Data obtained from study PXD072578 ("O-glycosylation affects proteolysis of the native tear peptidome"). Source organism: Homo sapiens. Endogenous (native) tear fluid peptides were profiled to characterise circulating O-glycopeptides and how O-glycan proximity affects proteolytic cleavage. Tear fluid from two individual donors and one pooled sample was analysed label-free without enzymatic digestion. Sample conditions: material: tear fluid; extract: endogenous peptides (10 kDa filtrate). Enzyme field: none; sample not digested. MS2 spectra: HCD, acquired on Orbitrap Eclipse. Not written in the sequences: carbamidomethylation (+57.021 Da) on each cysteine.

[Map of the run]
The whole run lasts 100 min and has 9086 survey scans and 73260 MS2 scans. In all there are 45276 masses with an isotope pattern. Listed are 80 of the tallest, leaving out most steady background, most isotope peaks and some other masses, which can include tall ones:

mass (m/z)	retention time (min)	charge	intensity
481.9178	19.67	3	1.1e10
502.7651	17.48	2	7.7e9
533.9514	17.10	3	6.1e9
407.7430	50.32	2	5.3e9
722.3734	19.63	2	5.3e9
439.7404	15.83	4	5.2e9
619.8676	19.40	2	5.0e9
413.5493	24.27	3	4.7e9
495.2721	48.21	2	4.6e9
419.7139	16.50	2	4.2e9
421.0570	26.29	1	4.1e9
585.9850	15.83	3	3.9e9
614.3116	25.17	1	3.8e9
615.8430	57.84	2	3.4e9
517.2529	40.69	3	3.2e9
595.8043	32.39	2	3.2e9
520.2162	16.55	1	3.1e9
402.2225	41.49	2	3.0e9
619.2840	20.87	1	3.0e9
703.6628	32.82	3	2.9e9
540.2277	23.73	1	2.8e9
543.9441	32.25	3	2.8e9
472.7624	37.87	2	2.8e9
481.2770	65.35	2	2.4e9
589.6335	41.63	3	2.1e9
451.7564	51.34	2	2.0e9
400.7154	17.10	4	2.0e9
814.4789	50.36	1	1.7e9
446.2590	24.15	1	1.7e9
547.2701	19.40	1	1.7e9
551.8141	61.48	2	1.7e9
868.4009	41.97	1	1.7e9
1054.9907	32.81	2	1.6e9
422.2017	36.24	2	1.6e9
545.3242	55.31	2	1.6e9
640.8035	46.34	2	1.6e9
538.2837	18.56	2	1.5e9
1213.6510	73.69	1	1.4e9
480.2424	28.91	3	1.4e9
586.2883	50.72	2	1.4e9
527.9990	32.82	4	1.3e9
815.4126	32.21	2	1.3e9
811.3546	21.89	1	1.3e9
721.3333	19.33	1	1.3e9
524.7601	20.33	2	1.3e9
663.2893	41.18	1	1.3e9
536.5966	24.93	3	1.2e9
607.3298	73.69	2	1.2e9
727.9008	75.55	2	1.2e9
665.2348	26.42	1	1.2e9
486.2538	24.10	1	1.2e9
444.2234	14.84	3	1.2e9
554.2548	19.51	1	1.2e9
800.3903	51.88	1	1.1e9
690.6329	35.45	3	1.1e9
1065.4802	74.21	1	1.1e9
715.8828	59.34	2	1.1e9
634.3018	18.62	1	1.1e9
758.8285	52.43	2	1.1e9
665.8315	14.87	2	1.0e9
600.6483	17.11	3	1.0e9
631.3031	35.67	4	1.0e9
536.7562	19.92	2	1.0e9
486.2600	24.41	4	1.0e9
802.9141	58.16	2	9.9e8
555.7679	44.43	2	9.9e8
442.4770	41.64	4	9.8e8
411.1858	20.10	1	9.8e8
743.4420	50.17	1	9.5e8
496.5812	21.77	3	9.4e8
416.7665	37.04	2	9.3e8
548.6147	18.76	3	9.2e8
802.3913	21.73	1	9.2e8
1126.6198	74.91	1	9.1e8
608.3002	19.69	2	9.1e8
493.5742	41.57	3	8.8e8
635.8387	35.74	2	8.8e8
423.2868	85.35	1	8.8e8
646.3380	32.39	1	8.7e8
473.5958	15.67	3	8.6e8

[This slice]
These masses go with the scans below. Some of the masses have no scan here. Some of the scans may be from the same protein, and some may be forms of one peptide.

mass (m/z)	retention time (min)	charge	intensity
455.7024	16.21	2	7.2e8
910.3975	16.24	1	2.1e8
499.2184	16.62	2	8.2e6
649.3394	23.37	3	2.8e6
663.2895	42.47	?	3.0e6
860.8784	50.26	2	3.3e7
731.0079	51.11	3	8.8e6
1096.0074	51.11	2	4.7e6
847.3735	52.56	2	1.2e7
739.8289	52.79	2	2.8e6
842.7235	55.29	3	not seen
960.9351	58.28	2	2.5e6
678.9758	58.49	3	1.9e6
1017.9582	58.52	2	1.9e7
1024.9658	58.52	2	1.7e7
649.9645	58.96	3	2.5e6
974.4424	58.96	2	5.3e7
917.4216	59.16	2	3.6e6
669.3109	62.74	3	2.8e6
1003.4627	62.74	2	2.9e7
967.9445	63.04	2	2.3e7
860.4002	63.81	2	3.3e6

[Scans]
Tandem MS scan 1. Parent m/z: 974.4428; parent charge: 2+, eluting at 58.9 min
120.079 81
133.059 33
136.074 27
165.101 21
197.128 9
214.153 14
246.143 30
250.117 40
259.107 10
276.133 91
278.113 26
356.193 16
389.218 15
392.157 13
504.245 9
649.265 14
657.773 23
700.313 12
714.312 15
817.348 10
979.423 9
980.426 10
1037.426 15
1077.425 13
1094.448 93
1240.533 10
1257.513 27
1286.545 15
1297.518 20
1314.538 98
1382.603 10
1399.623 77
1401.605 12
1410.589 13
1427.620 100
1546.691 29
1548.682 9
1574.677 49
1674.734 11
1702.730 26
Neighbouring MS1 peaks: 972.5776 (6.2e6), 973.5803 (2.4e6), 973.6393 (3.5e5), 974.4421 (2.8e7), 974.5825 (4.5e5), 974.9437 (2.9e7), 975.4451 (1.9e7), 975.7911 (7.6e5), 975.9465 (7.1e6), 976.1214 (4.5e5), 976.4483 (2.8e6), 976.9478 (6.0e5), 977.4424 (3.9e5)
Interpretation: NYNAGDRSTDYGIFQIN 99%
From: Lysozyme C (LYZ, P61626)
Explained peaks: 133.06 = y1, 246.14 = y2, 278.11 = b2, 392.16 = b3, 979.42 = b9, 1094.45 = b10, 1257.51 = b11, 1314.54 = b12, 657.77 = b12^2+, 1427.62 = b13, 714.31 = b13^2+, 1574.68 = b14, 1702.73 = b15, 356.19 = y3-H2O, 504.25 = y4-NH3, 1077.43 = b10-NH3, 1297.52 = b12-NH3, 1410.59 = b13-NH3, 250.12 = a2, 1286.55 = a12, 1399.62 = a13, 1546.69 = a14, 276.13 = internal-FQ, 389.22 = internal-IFQ, 120.08 = imm F, 136.07 = imm Y, 980.43 = b9 iso1

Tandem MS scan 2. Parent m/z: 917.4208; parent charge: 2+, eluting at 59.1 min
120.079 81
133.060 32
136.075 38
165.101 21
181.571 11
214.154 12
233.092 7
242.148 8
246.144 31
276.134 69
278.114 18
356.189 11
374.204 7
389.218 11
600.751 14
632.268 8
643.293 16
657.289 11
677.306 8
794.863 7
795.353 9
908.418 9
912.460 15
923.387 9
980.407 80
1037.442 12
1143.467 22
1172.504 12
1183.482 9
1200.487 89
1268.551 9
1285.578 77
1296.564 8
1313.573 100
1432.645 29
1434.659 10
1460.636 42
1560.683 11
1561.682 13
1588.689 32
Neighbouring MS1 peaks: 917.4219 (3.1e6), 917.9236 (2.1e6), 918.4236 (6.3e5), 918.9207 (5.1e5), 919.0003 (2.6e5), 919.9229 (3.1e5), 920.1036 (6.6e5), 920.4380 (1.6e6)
Relative to scan 1, the neutral mass is about 114.04 Da lighter. The peaks in common include scan 1's y1 and y2. Shifted by that mass, divided by the ion's charge: scan 1's b3 to 278.11 (b2 here), b10 to 980.41 (b9 here), b11 to 1143.47 (b10 here), b12 to 1200.49 (b11 here), b12^2+ to 600.75 (b11^2+ here).
Interpretation: YNAGDRSTDYGIFQIN 99%
From: Lysozyme C (LYZ, P61626)
Explained peaks: 133.06 = y1, 246.14 = y2, 374.20 = y3, 278.11 = b2, 677.31 = b6, 980.41 = b9, 1143.47 = b10, 1200.49 = b11, 600.75 = b11^2+, 1313.57 = b12, 657.29 = b12^2+, 1460.64 = b13, 1588.69 = b14, 794.86 = b14^2+, 356.19 = y3-H2O, 1183.48 = b11-NH3, 1296.56 = b12-NH3, 1285.58 = a12, 1432.65 = a13, 908.42 = parent-H2O^2+, 214.15 = internal-QI-CO, 242.15 = internal-QI, 276.13 = internal-FQ, 389.22 = internal-IFQ, 120.08 = imm F, 136.08 = imm Y

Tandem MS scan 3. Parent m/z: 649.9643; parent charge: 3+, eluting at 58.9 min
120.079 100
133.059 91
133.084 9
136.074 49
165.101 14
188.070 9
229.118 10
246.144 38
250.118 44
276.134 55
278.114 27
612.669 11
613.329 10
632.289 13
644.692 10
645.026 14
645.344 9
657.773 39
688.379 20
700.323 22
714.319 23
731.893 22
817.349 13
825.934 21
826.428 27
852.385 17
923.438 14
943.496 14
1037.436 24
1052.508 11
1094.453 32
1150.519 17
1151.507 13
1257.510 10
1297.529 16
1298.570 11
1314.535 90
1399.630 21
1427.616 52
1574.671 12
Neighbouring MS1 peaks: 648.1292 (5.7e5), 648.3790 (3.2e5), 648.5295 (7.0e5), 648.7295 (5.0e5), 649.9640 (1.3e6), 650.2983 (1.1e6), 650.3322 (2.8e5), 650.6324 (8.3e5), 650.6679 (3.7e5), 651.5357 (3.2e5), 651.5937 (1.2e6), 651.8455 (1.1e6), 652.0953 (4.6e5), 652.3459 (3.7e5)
Same neutral mass as scan 1, at another charge and at about the same time. Shared peaks include scan 1's b11, b12, b12^2+, b13, b13^2+, b14, y1 and y2.
Interpretation: NYNAGDRSTDYGIFQIN 99%
From: Lysozyme C (LYZ, P61626)
Explained peaks: 133.06 = y1, 246.14 = y2, 278.11 = b2, 1094.45 = b10, 1257.51 = b11, 1314.54 = b12, 657.77 = b12^2+, 1427.62 = b13, 714.32 = b13^2+, 1574.67 = b14, 229.12 = y2-NH3, 1052.51 = y9-H2O, 1297.53 = b12-NH3, 250.12 = a2, 1399.63 = a13, 276.13 = internal-FQ, 120.08 = imm F, 136.07 = imm Y

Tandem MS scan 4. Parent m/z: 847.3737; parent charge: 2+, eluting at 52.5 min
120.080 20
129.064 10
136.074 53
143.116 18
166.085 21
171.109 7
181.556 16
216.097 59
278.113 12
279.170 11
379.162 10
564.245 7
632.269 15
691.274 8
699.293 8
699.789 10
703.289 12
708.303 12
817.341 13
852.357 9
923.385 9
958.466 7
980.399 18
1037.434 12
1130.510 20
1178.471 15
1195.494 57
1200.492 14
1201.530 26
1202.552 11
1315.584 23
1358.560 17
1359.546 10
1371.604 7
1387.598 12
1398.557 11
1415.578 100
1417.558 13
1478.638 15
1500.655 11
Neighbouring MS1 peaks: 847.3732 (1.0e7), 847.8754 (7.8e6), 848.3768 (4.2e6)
Interpretation: TNYNAGDRSTDYGIF 99%
From: Lysozyme C (LYZ, P61626)
Explained peaks: 166.09 = y1, 279.17 = y2, 958.47 = y8, 1130.51 = y10, 1201.53 = y11, 1315.58 = y12, 1478.64 = y13, 216.10 = b2, 379.16 = b3, 564.25 = b5, 1195.49 = b11, 1358.56 = b12, 1415.58 = b13, 708.30 = b13^2+, 1178.47 = b11-NH3, 1398.56 = b13-NH3, 699.29 = b13-H2O^2+, 699.79 = b13-NH3^2+, 129.06 = internal-AG, 278.11 = internal-NY, 120.08 = imm F, 136.07 = imm Y

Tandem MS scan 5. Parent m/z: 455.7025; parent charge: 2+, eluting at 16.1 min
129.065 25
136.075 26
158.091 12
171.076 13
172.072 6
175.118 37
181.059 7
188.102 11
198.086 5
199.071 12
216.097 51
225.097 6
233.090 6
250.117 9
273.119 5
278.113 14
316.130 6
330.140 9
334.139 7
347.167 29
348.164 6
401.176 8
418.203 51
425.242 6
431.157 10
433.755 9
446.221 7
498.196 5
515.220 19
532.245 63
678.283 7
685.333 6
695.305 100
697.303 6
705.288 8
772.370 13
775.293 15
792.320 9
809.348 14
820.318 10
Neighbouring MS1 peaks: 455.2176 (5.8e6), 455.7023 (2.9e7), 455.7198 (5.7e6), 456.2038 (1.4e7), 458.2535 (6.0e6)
Relative to scan 4, the neutral mass is about 783.34 Da lighter. Recurring here: that scan's b2. Moved by the same mass: scan 4's y8 to 175.12 (y1 here), y10 to 347.17 (y3 here), y12 to 532.25 (y5 here), y13 to 695.31 (y6 here).
Interpretation: TNYNAGDR 99%
From: Lysozyme C (LYZ, P61626)
Explained peaks: 175.12 = y1, 347.17 = y3, 418.20 = y4, 532.25 = y5, 695.31 = y6, 809.35 = y7, 216.10 = b2, 158.09 = y1-NH3, 273.12 = y2-NH3, 330.14 = y3-NH3, 401.18 = y4-NH3, 515.22 = y5-NH3, 678.28 = y6-NH3, 792.32 = y7-NH3, 198.09 = b2-H2O, 199.07 = b2-NH3, 188.10 = a2, 129.07 = internal-AG, 250.12 = internal-NY-CO, 278.11 = internal-NY, 136.08 = imm Y

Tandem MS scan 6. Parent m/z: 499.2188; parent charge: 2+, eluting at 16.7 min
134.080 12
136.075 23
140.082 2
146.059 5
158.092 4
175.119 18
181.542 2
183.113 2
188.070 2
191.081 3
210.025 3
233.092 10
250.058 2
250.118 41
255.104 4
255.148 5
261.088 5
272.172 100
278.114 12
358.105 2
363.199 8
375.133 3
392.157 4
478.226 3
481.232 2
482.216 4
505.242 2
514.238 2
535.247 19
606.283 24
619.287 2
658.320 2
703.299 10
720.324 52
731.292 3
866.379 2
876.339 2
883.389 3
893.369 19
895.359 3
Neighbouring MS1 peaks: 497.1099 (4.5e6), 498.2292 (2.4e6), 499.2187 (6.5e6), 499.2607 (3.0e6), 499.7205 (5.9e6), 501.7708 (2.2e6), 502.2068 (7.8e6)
Interpretation: NYNAGDRST 99%
From: Lysozyme C (LYZ, P61626)
Explained peaks: 363.20 = y3, 478.23 = y4, 535.25 = y5, 606.28 = y6, 720.32 = y7, 883.39 = y8, 278.11 = b2, 392.16 = b3, 703.30 = y7-NH3, 261.09 = b2-NH3, 375.13 = b3-NH3, 250.12 = a2, 136.08 = imm Y

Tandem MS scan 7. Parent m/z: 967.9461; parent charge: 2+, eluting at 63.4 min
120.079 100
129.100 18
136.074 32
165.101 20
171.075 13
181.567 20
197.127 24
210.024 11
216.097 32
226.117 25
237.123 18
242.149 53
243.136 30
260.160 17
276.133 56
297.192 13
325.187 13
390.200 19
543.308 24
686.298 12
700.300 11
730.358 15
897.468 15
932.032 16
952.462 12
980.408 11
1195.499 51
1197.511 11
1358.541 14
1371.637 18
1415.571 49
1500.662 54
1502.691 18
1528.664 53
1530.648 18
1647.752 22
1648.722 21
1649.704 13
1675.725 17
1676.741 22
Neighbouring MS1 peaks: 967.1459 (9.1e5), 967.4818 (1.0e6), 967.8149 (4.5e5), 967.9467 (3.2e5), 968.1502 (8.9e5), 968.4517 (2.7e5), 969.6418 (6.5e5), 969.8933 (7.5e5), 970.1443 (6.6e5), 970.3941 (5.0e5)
Against scan 4, the neutral mass is about 241.14 Da heavier. Recurring here: that scan's b2, b11, b12 and b13. Shifted by that mass: scan 4's y10 to 1371.64 (y12 here).
Interpretation: TNYNAGDRSTDYGIFQI 90%
From: Lysozyme C (LYZ, P61626)
Explained peaks: 260.16 = y2, 1371.64 = y12, 216.10 = b2, 1195.50 = b11, 1358.54 = b12, 1415.57 = b13, 1528.66 = b14, 1675.73 = b15, 242.15 = y2-H2O, 243.14 = y2-NH3, 390.20 = y3-NH3, 1500.66 = a14, 276.13 = internal-FQ, 120.08 = imm F, 136.07 = imm Y, 1676.74 = b15 iso1

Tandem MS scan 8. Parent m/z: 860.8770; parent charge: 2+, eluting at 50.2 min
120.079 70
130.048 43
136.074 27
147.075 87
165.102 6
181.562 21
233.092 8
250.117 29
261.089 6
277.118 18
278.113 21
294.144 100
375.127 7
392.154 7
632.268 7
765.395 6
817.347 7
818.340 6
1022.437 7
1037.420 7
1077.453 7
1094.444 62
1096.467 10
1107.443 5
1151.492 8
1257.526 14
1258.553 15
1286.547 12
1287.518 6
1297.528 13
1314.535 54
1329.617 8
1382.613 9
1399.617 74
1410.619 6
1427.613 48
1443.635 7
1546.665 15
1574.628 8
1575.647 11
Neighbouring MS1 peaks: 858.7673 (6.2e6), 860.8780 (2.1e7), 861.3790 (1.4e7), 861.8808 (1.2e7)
Against scan 1, the neutral mass is about 227.13 Da lighter. The peaks in common include that scan's b2, b3, b10, b11, b12 and b13.
Interpretation: NYNAGDRSTDYGIFQ 99%
From: Lysozyme C (LYZ, P61626)
Explained peaks: 147.08 = y1, 294.14 = y2, 1258.55 = y11, 1329.62 = y12, 1443.64 = y13, 278.11 = b2, 392.15 = b3, 1094.44 = b10, 1257.53 = b11, 1314.54 = b12, 1427.61 = b13, 130.05 = y1-NH3, 277.12 = y2-NH3, 261.09 = b2-NH3, 375.13 = b3-NH3, 1297.53 = b12-NH3, 1410.62 = b13-NH3, 250.12 = a2, 1399.62 = a13, 120.08 = imm F, 136.07 = imm Y

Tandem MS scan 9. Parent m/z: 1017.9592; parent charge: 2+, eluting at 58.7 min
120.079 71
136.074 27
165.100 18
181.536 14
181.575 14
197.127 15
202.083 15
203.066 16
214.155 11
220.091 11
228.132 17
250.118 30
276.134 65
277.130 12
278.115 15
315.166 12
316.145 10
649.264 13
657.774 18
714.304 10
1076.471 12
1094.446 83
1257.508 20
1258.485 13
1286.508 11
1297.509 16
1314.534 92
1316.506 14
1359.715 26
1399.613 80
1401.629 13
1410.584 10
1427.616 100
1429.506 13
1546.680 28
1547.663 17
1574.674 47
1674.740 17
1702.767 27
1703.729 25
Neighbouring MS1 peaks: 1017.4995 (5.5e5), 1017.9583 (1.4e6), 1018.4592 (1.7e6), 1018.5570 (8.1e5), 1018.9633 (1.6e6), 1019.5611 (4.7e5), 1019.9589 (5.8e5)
Relative to scan 3, this peptide measures about 87.03 Da heavier. Recurring here: that scan's b2, b10, b11, b12, b12^2+, b13, b13^2+ and b14. Moved by the same mass: that scan's y1 to 220.09 (y2 here).
Interpretation: NYNAGDRSTDYGIFQINS 90%
From: Lysozyme C (LYZ, P61626)
Explained peaks: 220.09 = y2, 278.12 = b2, 1094.45 = b10, 1257.51 = b11, 1314.53 = b12, 657.77 = b12^2+, 1427.62 = b13, 714.30 = b13^2+, 1574.67 = b14, 1702.77 = b15, 202.08 = y2-H2O, 203.07 = y2-NH3, 315.17 = y3-H2O, 316.15 = y3-NH3, 1297.51 = b12-NH3, 649.26 = b12-NH3^2+, 1410.58 = b13-NH3, 250.12 = a2, 1399.61 = a13, 1546.68 = a14, 1674.74 = a15, 228.13 = internal-IN, 276.13 = internal-FQ, 120.08 = imm F, 136.07 = imm Y

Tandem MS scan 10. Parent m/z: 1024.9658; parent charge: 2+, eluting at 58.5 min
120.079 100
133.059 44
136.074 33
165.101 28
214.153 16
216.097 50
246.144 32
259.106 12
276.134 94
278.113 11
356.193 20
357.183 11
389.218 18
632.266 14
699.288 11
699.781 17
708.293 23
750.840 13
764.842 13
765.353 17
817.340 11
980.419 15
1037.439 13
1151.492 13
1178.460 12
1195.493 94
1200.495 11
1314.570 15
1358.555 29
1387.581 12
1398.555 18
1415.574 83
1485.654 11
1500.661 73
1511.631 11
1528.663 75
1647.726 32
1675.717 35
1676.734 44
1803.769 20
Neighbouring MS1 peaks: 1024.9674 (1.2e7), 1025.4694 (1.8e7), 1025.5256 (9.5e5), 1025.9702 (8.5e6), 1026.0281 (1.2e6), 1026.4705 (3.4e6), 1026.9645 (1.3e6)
Relative to scan 3, this peptide measures about 101.05 Da heavier. The peaks in common include that scan's y1 and y2. Moved by the same mass, divided by the ion's charge: scan 3's b10 to 1195.49 (b11 here), b11 to 1358.56 (b12 here), b12 to 1415.57 (b13 here), b12^2+ to 708.29 (b13^2+ here), b13 to 1528.66 (b14 here).
Interpretation: TNYNAGDRSTDYGIFQIN 90%
From: Lysozyme C (LYZ, P61626)
Explained peaks: 133.06 = y1, 246.14 = y2, 216.10 = b2, 1195.49 = b11, 1358.56 = b12, 1415.57 = b13, 708.29 = b13^2+, 1528.66 = b14, 764.84 = b14^2+, 1675.72 = b15, 1803.77 = b16, 356.19 = y3-H2O, 1178.46 = b11-NH3, 1398.56 = b13-NH3, 699.29 = b13-H2O^2+, 699.78 = b13-NH3^2+, 1511.63 = b14-NH3, 1387.58 = a13, 1500.66 = a14, 1647.73 = a15, 276.13 = internal-FQ, 278.11 = internal-NY, 389.22 = internal-IFQ, 120.08 = imm F, 136.07 = imm Y, 1676.73 = b15 iso1

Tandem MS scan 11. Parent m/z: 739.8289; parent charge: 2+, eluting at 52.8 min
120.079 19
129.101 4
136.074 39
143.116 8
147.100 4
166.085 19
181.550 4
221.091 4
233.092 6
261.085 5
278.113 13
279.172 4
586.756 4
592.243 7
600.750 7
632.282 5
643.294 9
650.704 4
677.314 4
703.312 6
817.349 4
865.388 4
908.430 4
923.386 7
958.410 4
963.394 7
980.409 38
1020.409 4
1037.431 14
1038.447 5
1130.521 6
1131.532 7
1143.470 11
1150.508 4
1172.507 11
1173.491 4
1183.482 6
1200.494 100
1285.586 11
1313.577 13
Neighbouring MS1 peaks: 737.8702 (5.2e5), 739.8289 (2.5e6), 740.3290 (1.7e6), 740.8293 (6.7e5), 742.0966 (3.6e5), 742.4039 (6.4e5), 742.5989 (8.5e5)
Relative to scan 4, the neutral mass is about 215.09 Da lighter. The peaks in common include that scan's y1, y2 and y10. Moved by the same mass, divided by the ion's charge: that scan's b11 to 980.41 (b9 here), b12 to 1143.47 (b10 here), b13 to 1200.49 (b11 here), b13^2+ to 600.75 (b11^2+ here).
Interpretation: YNAGDRSTDYGIF 99%
From: Lysozyme C (LYZ, P61626)
Explained peaks: 166.09 = y1, 279.17 = y2, 1130.52 = y10, 278.11 = b2, 865.39 = b8, 980.41 = b9, 1143.47 = b10, 1200.49 = b11, 600.75 = b11^2+, 1313.58 = b12, 261.09 = b2-NH3, 963.39 = b9-NH3, 1183.48 = b11-NH3, 592.24 = b11-NH3^2+, 1285.59 = a12, 221.09 = internal-YG, 120.08 = imm F, 136.07 = imm Y, 1131.53 = y10 iso1

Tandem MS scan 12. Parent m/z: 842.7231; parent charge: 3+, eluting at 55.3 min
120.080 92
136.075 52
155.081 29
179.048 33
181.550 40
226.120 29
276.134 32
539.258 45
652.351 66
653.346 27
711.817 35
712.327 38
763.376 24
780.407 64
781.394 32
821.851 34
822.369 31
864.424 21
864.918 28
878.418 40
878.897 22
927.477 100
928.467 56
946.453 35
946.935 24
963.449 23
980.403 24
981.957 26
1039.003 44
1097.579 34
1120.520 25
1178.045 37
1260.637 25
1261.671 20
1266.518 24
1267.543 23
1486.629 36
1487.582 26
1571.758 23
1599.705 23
Interpretation: ATNYNAGDRSTDYGIFQINSRY 99%
From: Lysozyme C (LYZ, P61626)
Explained peaks: 539.26 = y4, 652.35 = y5, 780.41 = y6, 927.48 = y7, 1097.58 = y9, 1260.64 = y10, 946.45 = y16^2+, 981.96 = y17^2+, 1039.00 = y18^2+, 1120.52 = y19^2+, 1266.52 = b12, 1486.63 = b14, 1599.71 = b15, 763.38 = y6-NH3, 155.08 = b2-H2O, 276.13 = internal-FQ, 120.08 = imm F, 136.08 = imm Y

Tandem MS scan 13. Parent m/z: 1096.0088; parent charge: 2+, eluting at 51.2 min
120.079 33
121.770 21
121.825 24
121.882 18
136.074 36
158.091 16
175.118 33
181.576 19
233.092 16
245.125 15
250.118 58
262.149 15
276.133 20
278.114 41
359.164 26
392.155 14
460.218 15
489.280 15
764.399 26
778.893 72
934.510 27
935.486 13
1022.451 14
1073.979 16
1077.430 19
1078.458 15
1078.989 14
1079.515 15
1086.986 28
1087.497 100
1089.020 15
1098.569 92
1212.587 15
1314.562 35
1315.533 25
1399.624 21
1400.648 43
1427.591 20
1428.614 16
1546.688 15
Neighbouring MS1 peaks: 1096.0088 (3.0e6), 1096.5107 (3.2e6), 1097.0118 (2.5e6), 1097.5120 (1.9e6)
Against scan 3, this peptide measures about 243.13 Da heavier. Recurring here: scan 3's b2 and b13. Shifted by that mass: scan 3's y2 to 489.28 (y4 here).
Interpretation: NYNAGDRSTDYGIFQINSR 99%
From: Lysozyme C (LYZ, P61626)
Explained peaks: 175.12 = y1, 262.15 = y2, 489.28 = y4, 764.40 = y6, 934.51 = y8, 1212.59 = y10, 1400.65 = y12, 778.89 = y13^2+, 278.11 = b2, 392.16 = b3, 1427.59 = b13, 158.09 = y1-NH3, 245.13 = y2-NH3, 359.16 = y3-NH3, 1077.43 = b10-NH3, 250.12 = a2, 1399.62 = a13, 1086.99 = parent-H2O^2+, 1087.50 = parent-NH3^2+, 276.13 = internal-FQ, 120.08 = imm F, 136.07 = imm Y

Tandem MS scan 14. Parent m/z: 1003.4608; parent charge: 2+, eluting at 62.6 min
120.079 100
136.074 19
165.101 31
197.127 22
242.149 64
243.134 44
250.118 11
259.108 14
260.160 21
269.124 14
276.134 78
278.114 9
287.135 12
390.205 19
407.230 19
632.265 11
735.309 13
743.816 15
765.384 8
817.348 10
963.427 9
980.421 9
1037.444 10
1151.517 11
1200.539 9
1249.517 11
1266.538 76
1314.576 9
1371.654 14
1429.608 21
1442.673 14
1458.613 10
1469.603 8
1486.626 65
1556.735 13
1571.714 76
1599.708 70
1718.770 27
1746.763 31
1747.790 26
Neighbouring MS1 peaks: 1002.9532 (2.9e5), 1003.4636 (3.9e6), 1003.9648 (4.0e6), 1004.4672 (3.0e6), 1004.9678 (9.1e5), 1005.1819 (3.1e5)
Against scan 7, this peptide measures about 71.03 Da heavier. Recurring here: that scan's y2 and y12. Moved by the same mass: that scan's b11 to 1266.54 (b12 here), b13 to 1486.63 (b14 here), b14 to 1599.71 (b15 here), b15 to 1746.76 (b16 here).
Interpretation: ATNYNAGDRSTDYGIFQI 99%
From: Lysozyme C (LYZ, P61626)
Explained peaks: 260.16 = y2, 407.23 = y3, 1371.65 = y12, 1442.67 = y13, 1556.74 = y14, 287.14 = b3, 963.43 = b9, 1151.52 = b11, 1266.54 = b12, 1429.61 = b13, 1486.63 = b14, 743.82 = b14^2+, 1599.71 = b15, 1746.76 = b16, 242.15 = y2-H2O, 243.13 = y2-NH3, 390.21 = y3-NH3, 269.12 = b3-H2O, 1249.52 = b12-NH3, 1469.60 = b14-NH3, 735.31 = b14-NH3^2+, 1571.71 = a15, 1718.77 = a16, 250.12 = internal-NY-CO, 276.13 = internal-FQ, 278.11 = internal-NY, 120.08 = imm F, 136.07 = imm Y

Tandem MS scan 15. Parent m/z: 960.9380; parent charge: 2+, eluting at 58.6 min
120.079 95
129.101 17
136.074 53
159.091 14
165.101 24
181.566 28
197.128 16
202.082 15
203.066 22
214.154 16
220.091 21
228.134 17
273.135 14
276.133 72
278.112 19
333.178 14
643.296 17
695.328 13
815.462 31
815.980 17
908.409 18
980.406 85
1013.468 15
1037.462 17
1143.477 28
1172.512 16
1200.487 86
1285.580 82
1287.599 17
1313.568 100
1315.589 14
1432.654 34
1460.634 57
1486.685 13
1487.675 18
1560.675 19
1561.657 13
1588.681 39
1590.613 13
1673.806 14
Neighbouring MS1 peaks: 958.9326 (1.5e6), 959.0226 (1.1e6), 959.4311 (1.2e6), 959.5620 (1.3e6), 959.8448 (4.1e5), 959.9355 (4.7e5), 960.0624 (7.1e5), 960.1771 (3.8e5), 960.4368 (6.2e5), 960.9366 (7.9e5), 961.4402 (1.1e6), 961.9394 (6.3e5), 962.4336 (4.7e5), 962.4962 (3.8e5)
Compared with scan 2, the neutral mass is about 87.03 Da heavier. The peaks in common include that scan's b2, b9, b10, b11, b12, b13 and b14. Moved by the same mass: scan 2's y1 to 220.09 (y2 here), y2 to 333.18 (y3 here).
Interpretation: YNAGDRSTDYGIFQINS 99%
From: Lysozyme C (LYZ, P61626)
Explained peaks: 220.09 = y2, 333.18 = y3, 278.11 = b2, 980.41 = b9, 1143.48 = b10, 1200.49 = b11, 1313.57 = b12, 1460.63 = b13, 1588.68 = b14, 908.41 = b16^2+, 202.08 = y2-H2O, 203.07 = y2-NH3, 1285.58 = a12, 228.13 = internal-IN, 276.13 = internal-FQ, 120.08 = imm F, 136.07 = imm Y

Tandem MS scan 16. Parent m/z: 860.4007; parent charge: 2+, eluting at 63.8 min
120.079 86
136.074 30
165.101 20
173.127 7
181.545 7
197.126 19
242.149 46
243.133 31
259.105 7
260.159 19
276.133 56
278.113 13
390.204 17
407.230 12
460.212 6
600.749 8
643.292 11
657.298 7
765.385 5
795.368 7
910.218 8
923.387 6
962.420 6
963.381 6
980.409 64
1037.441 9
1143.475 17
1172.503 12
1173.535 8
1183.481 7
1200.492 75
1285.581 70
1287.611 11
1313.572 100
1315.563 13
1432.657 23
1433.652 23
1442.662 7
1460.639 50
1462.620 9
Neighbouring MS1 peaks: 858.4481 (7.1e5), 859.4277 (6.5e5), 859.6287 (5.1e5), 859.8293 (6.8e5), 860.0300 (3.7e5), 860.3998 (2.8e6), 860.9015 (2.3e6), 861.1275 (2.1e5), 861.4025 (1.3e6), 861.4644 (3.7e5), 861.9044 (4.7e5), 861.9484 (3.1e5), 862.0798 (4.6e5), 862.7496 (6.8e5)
Against scan 2, the neutral mass is about 114.04 Da lighter. Recurring here: that scan's b2, b9, b10, b11, b11^2+, b12, b12^2+ and b13. Moved by the same mass: scan 2's y3 to 260.16 (y2 here).
Interpretation: YNAGDRSTDYGIFQI 90%
From: Lysozyme C (LYZ, P61626)
Explained peaks: 260.16 = y2, 407.23 = y3, 278.11 = b2, 980.41 = b9, 1143.48 = b10, 1200.49 = b11, 600.75 = b11^2+, 1313.57 = b12, 657.30 = b12^2+, 1460.64 = b13, 242.15 = y2-H2O, 243.13 = y2-NH3, 390.20 = y3-NH3, 963.38 = b9-NH3, 1183.48 = b11-NH3, 1172.50 = a11, 1285.58 = a12, 1432.66 = a13, 276.13 = internal-FQ, 460.21 = internal-DRST, 120.08 = imm F, 136.07 = imm Y, 1433.65 = a13 iso1

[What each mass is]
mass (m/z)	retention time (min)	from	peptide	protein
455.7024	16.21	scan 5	TNYNAGDR	LYZ
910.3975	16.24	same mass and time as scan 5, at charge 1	TNYNAGDR	LYZ
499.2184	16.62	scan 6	NYNAGDRST	LYZ
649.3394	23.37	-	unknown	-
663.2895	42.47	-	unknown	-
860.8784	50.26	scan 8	NYNAGDRSTDYGIFQ	LYZ
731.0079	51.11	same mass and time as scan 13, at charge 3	NYNAGDRSTDYGIFQINSR	LYZ
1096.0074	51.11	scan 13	NYNAGDRSTDYGIFQINSR	LYZ
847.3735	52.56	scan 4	TNYNAGDRSTDYGIF	LYZ
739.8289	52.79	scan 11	YNAGDRSTDYGIF	LYZ
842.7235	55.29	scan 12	ATNYNAGDRSTDYGIFQINSRY	LYZ
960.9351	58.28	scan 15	YNAGDRSTDYGIFQINS	LYZ
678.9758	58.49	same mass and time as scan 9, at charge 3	NYNAGDRSTDYGIFQINS	LYZ
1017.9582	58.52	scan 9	NYNAGDRSTDYGIFQINS	LYZ
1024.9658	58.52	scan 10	TNYNAGDRSTDYGIFQIN	LYZ
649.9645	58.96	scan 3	NYNAGDRSTDYGIFQIN	LYZ
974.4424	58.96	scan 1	NYNAGDRSTDYGIFQIN	LYZ
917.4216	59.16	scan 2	YNAGDRSTDYGIFQIN	LYZ
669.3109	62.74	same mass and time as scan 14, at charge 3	ATNYNAGDRSTDYGIFQI	LYZ
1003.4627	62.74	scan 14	ATNYNAGDRSTDYGIFQI	LYZ
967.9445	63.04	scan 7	TNYNAGDRSTDYGIFQI	LYZ
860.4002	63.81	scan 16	YNAGDRSTDYGIFQI	LYZ

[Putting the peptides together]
- Scans 1, 2, 3, 4, 5, 6, 7, 8, 9, 10, 11, 12, 13, 14, 15 and 16: 15 peptides of Lysozyme C (LYZ, P61626). These scans cover residues 60-81 of its 148 residues.